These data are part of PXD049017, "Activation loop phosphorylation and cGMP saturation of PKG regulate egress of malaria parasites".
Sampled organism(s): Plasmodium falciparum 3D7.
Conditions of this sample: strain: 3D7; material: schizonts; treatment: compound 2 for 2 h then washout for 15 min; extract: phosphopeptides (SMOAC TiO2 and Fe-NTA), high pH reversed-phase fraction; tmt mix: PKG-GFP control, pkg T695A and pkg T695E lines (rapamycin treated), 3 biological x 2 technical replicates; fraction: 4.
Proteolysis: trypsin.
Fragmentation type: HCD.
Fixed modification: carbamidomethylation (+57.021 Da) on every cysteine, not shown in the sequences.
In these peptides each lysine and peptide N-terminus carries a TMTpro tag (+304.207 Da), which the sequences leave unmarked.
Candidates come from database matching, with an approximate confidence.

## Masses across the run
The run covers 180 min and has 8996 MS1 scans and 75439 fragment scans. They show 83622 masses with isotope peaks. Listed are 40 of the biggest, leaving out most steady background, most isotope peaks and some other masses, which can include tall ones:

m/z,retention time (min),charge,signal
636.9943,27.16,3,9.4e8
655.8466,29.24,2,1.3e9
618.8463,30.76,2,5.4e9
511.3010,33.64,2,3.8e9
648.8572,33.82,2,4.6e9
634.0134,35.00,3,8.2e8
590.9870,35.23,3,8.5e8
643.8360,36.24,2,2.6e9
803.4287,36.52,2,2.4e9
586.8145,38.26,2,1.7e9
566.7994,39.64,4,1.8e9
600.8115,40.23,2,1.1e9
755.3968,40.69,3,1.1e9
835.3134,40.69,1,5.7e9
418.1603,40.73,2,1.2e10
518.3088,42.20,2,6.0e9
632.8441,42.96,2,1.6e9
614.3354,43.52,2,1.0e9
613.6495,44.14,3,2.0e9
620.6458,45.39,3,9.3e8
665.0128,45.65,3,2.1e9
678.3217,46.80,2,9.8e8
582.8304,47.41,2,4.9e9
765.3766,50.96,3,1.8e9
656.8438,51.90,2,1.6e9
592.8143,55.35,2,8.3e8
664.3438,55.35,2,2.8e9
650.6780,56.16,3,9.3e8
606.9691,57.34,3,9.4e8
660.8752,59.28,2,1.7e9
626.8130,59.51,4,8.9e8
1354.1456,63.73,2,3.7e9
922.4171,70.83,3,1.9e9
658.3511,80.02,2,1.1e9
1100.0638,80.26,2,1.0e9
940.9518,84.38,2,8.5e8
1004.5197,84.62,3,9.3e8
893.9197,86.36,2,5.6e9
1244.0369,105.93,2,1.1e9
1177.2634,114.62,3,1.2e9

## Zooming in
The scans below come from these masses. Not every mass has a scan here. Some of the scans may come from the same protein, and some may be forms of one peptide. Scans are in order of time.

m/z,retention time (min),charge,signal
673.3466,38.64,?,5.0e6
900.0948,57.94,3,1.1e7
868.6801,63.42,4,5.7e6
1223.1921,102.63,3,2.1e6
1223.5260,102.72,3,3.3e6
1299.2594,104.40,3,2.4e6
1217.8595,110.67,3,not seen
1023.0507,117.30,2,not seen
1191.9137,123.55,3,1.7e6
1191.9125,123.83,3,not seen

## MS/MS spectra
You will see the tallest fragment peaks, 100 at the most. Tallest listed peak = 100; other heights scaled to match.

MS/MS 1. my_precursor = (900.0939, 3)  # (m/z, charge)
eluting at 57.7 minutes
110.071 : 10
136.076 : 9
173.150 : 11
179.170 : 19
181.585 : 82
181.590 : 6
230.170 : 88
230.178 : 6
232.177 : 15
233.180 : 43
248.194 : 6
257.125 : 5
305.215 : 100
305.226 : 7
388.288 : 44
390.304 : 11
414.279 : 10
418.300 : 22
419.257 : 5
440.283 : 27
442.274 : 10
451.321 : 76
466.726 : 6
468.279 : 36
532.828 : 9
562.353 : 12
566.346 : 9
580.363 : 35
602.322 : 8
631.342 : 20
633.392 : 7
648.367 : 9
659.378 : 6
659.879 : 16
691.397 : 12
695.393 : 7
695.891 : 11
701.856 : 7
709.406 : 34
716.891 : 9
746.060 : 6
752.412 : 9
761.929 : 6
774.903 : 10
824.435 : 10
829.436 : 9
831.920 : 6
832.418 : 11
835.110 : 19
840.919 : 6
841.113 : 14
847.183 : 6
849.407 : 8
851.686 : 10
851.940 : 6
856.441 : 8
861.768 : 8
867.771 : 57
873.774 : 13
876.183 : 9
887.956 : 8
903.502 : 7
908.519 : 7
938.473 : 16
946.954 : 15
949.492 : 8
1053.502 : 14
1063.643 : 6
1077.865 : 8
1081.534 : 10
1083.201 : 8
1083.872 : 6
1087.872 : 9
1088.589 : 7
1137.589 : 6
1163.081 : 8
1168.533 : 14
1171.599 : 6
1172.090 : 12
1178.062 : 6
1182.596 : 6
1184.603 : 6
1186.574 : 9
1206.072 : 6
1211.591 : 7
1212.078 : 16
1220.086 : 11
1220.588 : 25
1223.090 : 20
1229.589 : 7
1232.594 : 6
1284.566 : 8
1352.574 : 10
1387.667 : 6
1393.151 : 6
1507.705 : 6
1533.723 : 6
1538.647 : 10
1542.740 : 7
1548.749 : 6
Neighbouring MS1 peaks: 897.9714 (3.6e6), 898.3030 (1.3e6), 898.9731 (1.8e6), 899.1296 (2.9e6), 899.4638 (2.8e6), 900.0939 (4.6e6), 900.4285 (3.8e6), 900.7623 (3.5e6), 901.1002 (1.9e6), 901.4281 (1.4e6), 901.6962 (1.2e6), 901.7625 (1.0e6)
Peak labels:
| m/z | ion |
|---|---|
| 451.321 | y1 +K |
| 580.363 | y2 +E |
| 709.406 | y3 +E |
| 824.435 | y4 +D |
| 938.473 | y5 +N |
| 1053.502 | y6 +D |
| 1168.533 | y7 +D |
| 468.279 | b1 +Y |
| 631.342 | b2 +Y |
| 1063.643 | b3 +K |
| 562.353 | y2-H2O |
| 691.397 | y3-H2O |
| 1352.574 | y9-H3PO4 |
| 659.378 | b6-H3PO4^2+ |
| 716.891 | b7-H3PO4^2+ |
| 831.920 | b9-H3PO4^2+ |
| 440.283 | a1 |
| 136.076 | imm(Y) |
| 305.215 | whole tag |
| 832.418 | b9-H3PO4^2+ iso1 |
Assignment: YYKGQS(ph)DDDNDEEK - firm
Source protein: ABC transporter I family member 1, putative (PF3D7_0319700, O97278)

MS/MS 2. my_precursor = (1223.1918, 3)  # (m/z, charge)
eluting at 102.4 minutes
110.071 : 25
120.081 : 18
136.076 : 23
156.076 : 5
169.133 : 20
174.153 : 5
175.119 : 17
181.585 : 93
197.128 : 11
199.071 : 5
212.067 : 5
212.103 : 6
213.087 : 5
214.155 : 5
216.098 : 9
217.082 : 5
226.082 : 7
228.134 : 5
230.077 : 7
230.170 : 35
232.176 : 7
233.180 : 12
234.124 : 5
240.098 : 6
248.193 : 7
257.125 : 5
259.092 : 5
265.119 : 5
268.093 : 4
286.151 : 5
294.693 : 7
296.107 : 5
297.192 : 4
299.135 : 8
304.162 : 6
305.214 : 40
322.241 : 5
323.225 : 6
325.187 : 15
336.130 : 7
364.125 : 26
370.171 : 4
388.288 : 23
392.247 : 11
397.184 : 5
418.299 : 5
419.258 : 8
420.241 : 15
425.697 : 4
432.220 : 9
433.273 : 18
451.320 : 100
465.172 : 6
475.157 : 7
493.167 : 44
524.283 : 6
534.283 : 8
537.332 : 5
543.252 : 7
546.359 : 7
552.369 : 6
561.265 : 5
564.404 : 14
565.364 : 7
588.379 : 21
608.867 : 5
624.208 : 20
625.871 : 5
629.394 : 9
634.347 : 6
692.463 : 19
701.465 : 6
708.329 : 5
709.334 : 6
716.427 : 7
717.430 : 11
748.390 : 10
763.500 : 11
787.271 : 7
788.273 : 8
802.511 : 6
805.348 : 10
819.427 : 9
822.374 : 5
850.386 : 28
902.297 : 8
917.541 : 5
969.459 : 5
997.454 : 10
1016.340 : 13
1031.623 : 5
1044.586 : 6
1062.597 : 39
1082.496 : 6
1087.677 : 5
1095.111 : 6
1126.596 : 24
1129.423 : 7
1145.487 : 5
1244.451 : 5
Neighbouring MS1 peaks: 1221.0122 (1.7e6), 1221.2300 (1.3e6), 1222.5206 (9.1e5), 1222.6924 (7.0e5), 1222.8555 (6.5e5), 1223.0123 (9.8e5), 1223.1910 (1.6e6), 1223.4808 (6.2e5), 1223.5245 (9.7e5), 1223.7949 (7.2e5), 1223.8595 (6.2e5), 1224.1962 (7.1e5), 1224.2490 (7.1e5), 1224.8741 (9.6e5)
Peak labels:
| m/z | ion |
|---|---|
| 451.320 | y1 +K |
| 588.379 | y2 +H |
| 294.693 | y2^2+ |
| 701.465 | y3 +L |
| 802.511 | y4 +T |
| 917.541 | y5 +D |
| 420.241 | b1 +D |
| 534.283 | b2 +N |
| 850.386 | b5 +SND |
| 997.454 | b6 +F |
| 392.247 | a1 |
| 969.459 | a6 |
| 110.071 | imm(H) |
| 120.081 | imm(F) |
| 136.076 | imm(Y) |
| 305.214 | whole tag |
Assignment: DNSNDFM(ox)LEGSDEDDTCY(ph)ELDTLHK - tentative or DNSNDFM(ox)LEGS(ph)DEDDTCYELDTLHK - speculative or DNSNDFM(ox)LEGSDEDDT(ph)CYELDTLHK - speculative
Source protein: ABC transporter I family member 1, putative (PF3D7_0319700, O97278)

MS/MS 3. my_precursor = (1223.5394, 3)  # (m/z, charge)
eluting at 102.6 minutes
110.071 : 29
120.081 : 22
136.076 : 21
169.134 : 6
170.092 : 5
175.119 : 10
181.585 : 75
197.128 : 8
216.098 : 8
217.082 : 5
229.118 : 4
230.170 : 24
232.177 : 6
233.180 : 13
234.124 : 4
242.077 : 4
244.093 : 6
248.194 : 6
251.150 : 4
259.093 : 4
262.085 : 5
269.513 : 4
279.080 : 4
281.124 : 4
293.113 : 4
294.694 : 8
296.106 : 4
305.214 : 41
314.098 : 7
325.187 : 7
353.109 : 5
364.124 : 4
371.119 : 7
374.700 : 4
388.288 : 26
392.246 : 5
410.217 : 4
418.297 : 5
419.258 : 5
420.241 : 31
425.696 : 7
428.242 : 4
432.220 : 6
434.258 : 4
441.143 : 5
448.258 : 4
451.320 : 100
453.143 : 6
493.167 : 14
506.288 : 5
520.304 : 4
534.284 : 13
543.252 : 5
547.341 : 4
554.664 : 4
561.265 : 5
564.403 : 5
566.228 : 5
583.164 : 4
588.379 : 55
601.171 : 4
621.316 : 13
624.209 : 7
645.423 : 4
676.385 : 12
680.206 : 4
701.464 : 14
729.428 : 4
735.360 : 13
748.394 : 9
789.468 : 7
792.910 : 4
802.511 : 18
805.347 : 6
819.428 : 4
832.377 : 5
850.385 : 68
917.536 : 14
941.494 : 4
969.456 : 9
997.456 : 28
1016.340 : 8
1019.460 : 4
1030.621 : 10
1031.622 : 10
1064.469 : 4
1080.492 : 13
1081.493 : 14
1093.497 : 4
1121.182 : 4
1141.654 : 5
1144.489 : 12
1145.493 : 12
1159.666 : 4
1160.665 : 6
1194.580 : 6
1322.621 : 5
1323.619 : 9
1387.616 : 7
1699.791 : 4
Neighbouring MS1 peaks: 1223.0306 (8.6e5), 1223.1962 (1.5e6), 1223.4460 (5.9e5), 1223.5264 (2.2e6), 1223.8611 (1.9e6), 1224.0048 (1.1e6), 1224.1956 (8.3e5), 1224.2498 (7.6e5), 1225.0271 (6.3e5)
Peak labels:
| m/z | ion |
|---|---|
| 451.320 | y1 +K |
| 588.379 | y2 +H |
| 294.694 | y2^2+ |
| 701.464 | y3 +L |
| 802.511 | y4 +T |
| 917.536 | y5 +D |
| 1030.621 | y6 +L |
| 1159.666 | y7 +E |
| 420.241 | b1 +D |
| 534.284 | b2 +N |
| 621.316 | b3 +S |
| 735.360 | b4 +N |
| 850.385 | b5 +D |
| 997.456 | b6 +F |
| 1144.489 | b7 +M(ox) |
| 1141.654 | y7-H2O |
| 832.377 | b5-H2O |
| 1080.492 | b7-CH4SO |
| 1322.621 | b9-CH4SO |
| 392.246 | a1 |
| 506.288 | a2 |
| 969.456 | a6 |
| 217.082 | DT internal |
| 229.118 | LD internal |
| 251.150 | LH internal |
| 262.085 | TC internal |
| 293.113 | YE internal |
| 453.143 | CYE internal |
| 566.228 | CYEL internal |
| 110.071 | imm(H) |
| 120.081 | imm(F) |
| 136.076 | imm(Y) |
| 305.214 | whole tag |
| 1031.622 | y6 iso1 |
| 1081.493 | b7-CH4SO iso1 |
| 1145.493 | b7 iso1 |
| 1160.665 | y7 iso1 |
| 1323.619 | b9-CH4SO iso1 |
Assignment: DNSNDFM(ox)LEGS(ph)DEDDTCYELDTLHK selected as M+1 - fair or DNSNDFM(ox)LEGSDEDDTCY(ph)ELDTLHK selected as M+1 - speculative or DNSNDFM(ox)LEGSDEDDT(ph)CYELDTLHK selected as M+1 - speculative
Source protein: ABC transporter I family member 1, putative (PF3D7_0319700, O97278)

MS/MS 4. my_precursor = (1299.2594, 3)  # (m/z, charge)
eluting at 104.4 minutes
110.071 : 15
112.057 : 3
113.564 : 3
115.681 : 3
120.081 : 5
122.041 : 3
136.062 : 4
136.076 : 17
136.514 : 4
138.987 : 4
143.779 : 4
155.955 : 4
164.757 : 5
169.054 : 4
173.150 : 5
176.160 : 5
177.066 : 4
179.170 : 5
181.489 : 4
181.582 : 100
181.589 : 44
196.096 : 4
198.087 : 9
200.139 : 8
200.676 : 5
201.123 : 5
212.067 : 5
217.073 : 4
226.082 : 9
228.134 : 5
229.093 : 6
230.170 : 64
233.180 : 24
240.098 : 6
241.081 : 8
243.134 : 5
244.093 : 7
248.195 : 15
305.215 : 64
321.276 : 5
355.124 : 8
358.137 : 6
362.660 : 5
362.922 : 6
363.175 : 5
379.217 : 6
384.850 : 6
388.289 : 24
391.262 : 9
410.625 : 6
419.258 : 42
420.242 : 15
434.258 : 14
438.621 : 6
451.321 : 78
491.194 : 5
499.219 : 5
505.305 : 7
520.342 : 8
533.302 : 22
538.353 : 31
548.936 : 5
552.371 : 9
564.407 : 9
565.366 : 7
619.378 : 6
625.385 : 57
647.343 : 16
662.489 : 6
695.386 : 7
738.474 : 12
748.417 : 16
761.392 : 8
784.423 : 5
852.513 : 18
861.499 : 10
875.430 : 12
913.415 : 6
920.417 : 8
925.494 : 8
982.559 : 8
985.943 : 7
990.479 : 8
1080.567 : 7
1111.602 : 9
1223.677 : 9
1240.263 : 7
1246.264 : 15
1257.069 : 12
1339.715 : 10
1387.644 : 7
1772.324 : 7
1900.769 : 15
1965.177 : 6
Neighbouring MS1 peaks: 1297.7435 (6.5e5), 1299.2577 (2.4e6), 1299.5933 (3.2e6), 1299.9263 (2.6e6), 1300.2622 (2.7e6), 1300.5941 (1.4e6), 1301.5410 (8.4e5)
Peak labels:
| m/z | ion |
|---|---|
| 451.321 | y1 +K |
| 538.353 | y2 +S |
| 625.385 | y3 +S |
| 738.474 | y4 +I |
| 852.513 | y5 +N |
| 1223.677 | y8 +IEE |
| 419.258 | b1 +N |
| 533.302 | b2 +N |
| 647.343 | b3 +N |
| 761.392 | b4 +N |
| 875.430 | b5 +N |
| 520.342 | y2-H2O |
| 391.262 | a1 |
| 505.305 | a2 |
| 120.081 | imm(F) |
| 136.076 | imm(Y) |
| 305.215 | whole tag |
Assignment: NNNNNNS(ph)FYNM(ox)RDDTELTDIEENISSK - fair or NNNNNNSFYNM(ox)RDDTELT(ph)DIEENISSK - speculative or NNNNNNSFY(ph)NM(ox)RDDTELTDIEENISSK - speculative or NNNNNNSFYNM(ox)RDDT(ph)ELTDIEENISSK - speculative
Source protein: ABC transporter I family member 1, putative (PF3D7_0319700, O97278)

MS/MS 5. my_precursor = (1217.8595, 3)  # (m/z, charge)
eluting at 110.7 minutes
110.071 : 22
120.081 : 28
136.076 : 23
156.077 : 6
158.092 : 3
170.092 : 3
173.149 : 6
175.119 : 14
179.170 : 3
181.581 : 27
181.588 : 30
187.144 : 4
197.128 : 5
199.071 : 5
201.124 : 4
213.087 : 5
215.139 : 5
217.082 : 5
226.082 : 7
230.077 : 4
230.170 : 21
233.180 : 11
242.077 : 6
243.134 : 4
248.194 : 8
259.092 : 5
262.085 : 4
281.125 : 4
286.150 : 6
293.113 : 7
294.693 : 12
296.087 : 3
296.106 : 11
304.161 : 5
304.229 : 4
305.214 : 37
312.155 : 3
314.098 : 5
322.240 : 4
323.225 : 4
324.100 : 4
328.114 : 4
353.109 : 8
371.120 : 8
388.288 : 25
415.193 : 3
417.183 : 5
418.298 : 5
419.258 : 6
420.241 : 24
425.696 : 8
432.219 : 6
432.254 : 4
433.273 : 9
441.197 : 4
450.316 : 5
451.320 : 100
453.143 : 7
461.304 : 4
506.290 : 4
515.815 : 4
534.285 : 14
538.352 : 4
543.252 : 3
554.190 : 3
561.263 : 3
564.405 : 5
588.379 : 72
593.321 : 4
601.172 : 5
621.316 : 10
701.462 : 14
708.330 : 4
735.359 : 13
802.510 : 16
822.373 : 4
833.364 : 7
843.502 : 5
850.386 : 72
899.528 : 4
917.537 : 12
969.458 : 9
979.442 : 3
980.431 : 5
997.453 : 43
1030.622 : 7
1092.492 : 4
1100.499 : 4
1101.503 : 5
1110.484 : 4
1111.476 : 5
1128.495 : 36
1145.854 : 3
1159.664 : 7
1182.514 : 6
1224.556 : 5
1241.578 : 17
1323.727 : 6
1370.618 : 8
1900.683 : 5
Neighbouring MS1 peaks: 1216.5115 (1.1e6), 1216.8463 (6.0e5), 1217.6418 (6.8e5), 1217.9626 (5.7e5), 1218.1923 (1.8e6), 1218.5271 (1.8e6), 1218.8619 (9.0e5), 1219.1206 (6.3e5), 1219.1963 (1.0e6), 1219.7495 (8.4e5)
Peak labels:
| m/z | ion |
|---|---|
| 451.320 | y1 +K |
| 588.379 | y2 +H |
| 294.693 | y2^2+ |
| 701.462 | y3 +L |
| 802.510 | y4 +T |
| 917.537 | y5 +D |
| 1030.622 | y6 +L |
| 515.815 | y6^2+ |
| 1159.664 | y7 +E |
| 420.241 | b1 +D |
| 534.285 | b2 +N |
| 621.316 | b3 +S |
| 735.359 | b4 +N |
| 850.386 | b5 +D |
| 997.453 | b6 +F |
| 1128.495 | b7 +M |
| 1241.578 | b8 +L |
| 1370.618 | b9 +E |
| 899.528 | y5-H2O |
| 1092.492 | y16-H3PO4^2+ |
| 833.364 | b5-NH3 |
| 979.442 | b6-H2O |
| 980.431 | b6-NH3 |
| 1110.484 | b7-H2O |
| 1111.476 | b7-NH3 |
| 1224.556 | b8-NH3 |
| 506.290 | a2 |
| 593.321 | a3 |
| 969.458 | a6 |
| 1100.499 | a7 |
| 187.144 | TL-CO internal |
| 197.128 | TL-H2O internal |
| 199.071 | DT-H2O internal |
| 215.139 | TL internal |
| 217.082 | DT internal |
| 230.077 | ND internal |
| 243.134 | LE internal |
| 262.085 | TC internal |
| 293.113 | YE internal |
| 296.106 | CY-CO internal |
| 324.100 | CY internal |
| 453.143 | CYE internal |
| 554.190 | TCYE internal |
| 110.071 | imm(H) |
| 120.081 | imm(F) |
| 136.076 | imm(Y) |
| 305.214 | whole tag |
| 1101.503 | a7 iso1 |
Assignment: DNSNDFMLEGS(ph)DEDDTCYELDTLHK - fair or DNSNDFMLEGSDEDDT(ph)CYELDTLHK - speculative or DNSNDFMLEGSDEDDTCY(ph)ELDTLHK - speculative
Source protein: ABC transporter I family member 1, putative (PF3D7_0319700, O97278)

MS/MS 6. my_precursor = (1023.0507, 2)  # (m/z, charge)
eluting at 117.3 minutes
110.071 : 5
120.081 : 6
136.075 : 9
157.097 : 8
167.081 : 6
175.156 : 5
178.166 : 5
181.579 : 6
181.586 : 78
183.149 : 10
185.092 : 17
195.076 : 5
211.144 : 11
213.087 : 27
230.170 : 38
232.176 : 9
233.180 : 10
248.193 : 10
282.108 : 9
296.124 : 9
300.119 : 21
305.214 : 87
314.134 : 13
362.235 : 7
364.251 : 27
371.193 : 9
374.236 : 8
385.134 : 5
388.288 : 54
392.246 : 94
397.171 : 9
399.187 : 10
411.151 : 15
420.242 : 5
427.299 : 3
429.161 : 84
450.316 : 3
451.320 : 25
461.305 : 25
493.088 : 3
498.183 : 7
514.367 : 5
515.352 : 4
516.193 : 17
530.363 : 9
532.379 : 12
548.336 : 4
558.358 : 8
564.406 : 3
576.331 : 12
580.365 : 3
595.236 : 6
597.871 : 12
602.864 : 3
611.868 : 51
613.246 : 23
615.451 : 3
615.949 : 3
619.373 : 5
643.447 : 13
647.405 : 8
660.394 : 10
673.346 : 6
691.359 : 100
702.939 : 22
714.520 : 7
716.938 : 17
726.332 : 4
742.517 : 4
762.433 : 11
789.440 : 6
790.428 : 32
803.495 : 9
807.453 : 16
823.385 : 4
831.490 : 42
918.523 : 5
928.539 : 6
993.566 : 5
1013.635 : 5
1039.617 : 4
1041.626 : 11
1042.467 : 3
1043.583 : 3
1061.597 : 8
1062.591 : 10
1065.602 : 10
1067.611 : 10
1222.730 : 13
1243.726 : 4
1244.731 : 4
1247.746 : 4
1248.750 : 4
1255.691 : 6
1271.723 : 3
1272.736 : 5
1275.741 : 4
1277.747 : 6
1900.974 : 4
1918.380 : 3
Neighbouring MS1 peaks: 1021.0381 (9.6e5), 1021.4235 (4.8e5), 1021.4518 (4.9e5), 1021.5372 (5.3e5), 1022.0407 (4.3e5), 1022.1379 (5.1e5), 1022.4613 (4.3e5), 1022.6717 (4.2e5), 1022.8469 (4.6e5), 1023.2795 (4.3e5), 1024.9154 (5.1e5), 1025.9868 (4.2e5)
Peak labels: no ion series assigned
Assignment: not identified

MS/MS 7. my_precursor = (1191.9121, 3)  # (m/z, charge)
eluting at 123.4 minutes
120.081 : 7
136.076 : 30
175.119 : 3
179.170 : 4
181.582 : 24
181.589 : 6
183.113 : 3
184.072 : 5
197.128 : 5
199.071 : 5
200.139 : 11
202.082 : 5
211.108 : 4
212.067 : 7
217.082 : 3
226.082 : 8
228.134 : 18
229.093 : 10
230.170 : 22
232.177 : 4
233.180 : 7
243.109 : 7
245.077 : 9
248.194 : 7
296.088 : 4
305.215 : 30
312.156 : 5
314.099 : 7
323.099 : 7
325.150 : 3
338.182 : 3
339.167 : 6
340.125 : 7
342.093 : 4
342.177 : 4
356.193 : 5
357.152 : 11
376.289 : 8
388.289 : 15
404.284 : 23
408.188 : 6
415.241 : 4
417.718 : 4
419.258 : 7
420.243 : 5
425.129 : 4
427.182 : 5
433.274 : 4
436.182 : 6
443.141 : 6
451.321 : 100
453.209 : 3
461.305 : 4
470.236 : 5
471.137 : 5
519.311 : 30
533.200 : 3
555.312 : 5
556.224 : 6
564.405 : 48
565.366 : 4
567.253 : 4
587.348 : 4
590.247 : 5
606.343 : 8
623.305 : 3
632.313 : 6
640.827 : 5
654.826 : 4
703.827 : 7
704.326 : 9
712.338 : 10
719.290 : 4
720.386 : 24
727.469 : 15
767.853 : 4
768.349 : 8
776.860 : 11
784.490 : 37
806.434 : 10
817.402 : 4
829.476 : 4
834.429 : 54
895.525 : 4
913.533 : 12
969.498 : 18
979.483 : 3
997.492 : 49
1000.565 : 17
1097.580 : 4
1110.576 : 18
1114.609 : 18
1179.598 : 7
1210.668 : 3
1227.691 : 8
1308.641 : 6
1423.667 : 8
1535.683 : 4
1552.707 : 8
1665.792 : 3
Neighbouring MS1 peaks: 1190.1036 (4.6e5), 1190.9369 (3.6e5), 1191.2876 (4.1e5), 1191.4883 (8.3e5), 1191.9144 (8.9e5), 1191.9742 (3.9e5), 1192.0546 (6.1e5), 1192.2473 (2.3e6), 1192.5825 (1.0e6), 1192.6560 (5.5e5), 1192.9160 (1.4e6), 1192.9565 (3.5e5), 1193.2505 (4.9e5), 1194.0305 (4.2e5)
Peak labels:
| m/z | ion |
|---|---|
| 451.321 | y1 +K |
| 564.405 | y2 +L |
| 727.469 | y3 +Y |
| 784.490 | y4 +G |
| 913.533 | y5 +E |
| 1000.565 | y6 +S |
| 1114.609 | y7 +N |
| 1227.691 | y8 +L |
| 404.284 | b1 +V |
| 519.311 | b2 +D |
| 606.343 | b3 +S |
| 720.386 | b4 +N |
| 834.429 | b5 +N |
| 997.492 | b6 +Y |
| 1110.576 | b7 +I |
| 895.525 | y5-H2O |
| 1097.580 | y7-NH3 |
| 1210.668 | y8-NH3 |
| 817.402 | b5-NH3 |
| 979.483 | b6-H2O |
| 1179.598 | b8-H3PO4 |
| 1308.641 | b9-H3PO4 |
| 1423.667 | b10-H3PO4 |
| 1552.707 | b11-H3PO4 |
| 1665.792 | b12-H3PO4 |
| 376.289 | a1 |
| 806.434 | a5 |
| 969.498 | a6 |
| 184.072 | SN-H2O internal |
| 199.071 | SE-H2O internal |
| 200.139 | IN-CO internal |
| 202.082 | SN internal |
| 217.082 | SE internal |
| 228.134 | IN internal |
| 229.093 | NN internal |
| 243.109 | NQ internal |
| 245.077 | ED internal |
| 342.177 | NIN internal |
| 356.193 | NQL internal |
| 357.152 | NNQ internal |
| 470.236 | INNQ internal |
| 136.076 | imm(Y) |
| 305.215 | whole tag |
Assignment: VDSNNYIS(ph)EDEININNQLNSEGYLK - firm
Source protein: ABC transporter I family member 1, putative (PF3D7_0319700, O97278)

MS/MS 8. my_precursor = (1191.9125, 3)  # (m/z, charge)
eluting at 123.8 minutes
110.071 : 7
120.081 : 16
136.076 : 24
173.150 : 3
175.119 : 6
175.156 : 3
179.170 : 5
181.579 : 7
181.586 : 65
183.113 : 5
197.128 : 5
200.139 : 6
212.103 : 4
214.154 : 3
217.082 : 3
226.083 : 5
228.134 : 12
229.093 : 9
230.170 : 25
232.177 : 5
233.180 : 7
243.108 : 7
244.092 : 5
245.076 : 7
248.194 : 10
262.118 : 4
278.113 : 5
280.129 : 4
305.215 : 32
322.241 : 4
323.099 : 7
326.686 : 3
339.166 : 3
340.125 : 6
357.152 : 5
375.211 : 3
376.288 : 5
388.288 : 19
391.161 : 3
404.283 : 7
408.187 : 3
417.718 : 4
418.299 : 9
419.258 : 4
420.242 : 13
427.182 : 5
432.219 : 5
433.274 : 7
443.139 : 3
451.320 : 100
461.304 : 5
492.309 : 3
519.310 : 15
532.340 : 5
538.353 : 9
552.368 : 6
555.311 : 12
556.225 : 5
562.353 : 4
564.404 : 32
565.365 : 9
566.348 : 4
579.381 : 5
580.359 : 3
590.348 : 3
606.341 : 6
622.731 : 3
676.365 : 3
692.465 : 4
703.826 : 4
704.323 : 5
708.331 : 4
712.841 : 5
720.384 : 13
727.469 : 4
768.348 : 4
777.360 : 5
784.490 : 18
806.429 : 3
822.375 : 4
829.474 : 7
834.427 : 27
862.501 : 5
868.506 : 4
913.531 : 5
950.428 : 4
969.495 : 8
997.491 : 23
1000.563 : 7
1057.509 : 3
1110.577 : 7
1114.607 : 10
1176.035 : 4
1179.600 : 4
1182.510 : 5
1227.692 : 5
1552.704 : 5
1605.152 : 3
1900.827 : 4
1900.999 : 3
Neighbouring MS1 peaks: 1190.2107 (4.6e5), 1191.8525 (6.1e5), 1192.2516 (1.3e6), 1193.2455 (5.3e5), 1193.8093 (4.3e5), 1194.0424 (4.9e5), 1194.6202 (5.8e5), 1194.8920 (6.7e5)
The same precursor as scan 7 and at about the same time. The peaks in common include that scan's y1, y2, y3, y4, y5, y6, y7 and y8.
Peak labels:
| m/z | ion |
|---|---|
| 451.320 | y1 +K |
| 564.404 | y2 +L |
| 727.469 | y3 +Y |
| 784.490 | y4 +G |
| 913.531 | y5 +E |
| 1000.563 | y6 +S |
| 1114.607 | y7 +N |
| 1227.692 | y8 +L |
| 404.283 | b1 +V |
| 519.310 | b2 +D |
| 606.341 | b3 +S |
| 720.384 | b4 +N |
| 834.427 | b5 +N |
| 997.491 | b6 +Y |
| 1110.577 | b7 +I |
| 1179.600 | b8-H3PO4 |
| 1552.704 | b11-H3PO4 |
| 376.288 | a1 |
| 806.429 | a5 |
| 969.495 | a6 |
| 357.152 | NNQ internal |
| 136.076 | imm(Y) |
| 305.215 | whole tag |
Assignment: VDSNNYIS(ph)EDEININNQLNSEGYLK - firm
Source protein: ABC transporter I family member 1, putative (PF3D7_0319700, O97278)

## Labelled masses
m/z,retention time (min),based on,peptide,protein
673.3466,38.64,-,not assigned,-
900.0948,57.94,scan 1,YYKGQS(ph)DDDNDEEK,"ABC transporter I family member 1, putative (O97278)"
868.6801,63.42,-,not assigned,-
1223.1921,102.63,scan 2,DNSNDFM(ox)LEGSDEDDTCY(ph)ELDTLHK (site uncertain),"ABC transporter I family member 1, putative (O97278)"
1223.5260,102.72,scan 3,DNSNDFM(ox)LEGS(ph)DEDDTCYELDTLHK selected as M+1 (site uncertain),"ABC transporter I family member 1, putative (O97278)"
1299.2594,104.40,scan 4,NNNNNNS(ph)FYNM(ox)RDDTELTDIEENISSK (site uncertain),"ABC transporter I family member 1, putative (O97278)"
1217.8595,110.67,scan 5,DNSNDFMLEGS(ph)DEDDTCYELDTLHK (site uncertain),"ABC transporter I family member 1, putative (O97278)"
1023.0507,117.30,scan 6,not assigned,-
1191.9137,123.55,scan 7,VDSNNYIS(ph)EDEININNQLNSEGYLK,"ABC transporter I family member 1, putative (O97278)"
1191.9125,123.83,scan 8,VDSNNYIS(ph)EDEININNQLNSEGYLK,"ABC transporter I family member 1, putative (O97278)"

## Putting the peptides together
- Scans 1, 2, 3, 4, 5, 7 and 8: 4 peptides of ABC transporter I family member 1, putative (PF3D7_0319700, O97278). These scans cover residues 829-853, 1507-1533, 2365-2389 and 2436-2449 of its 3133 residues.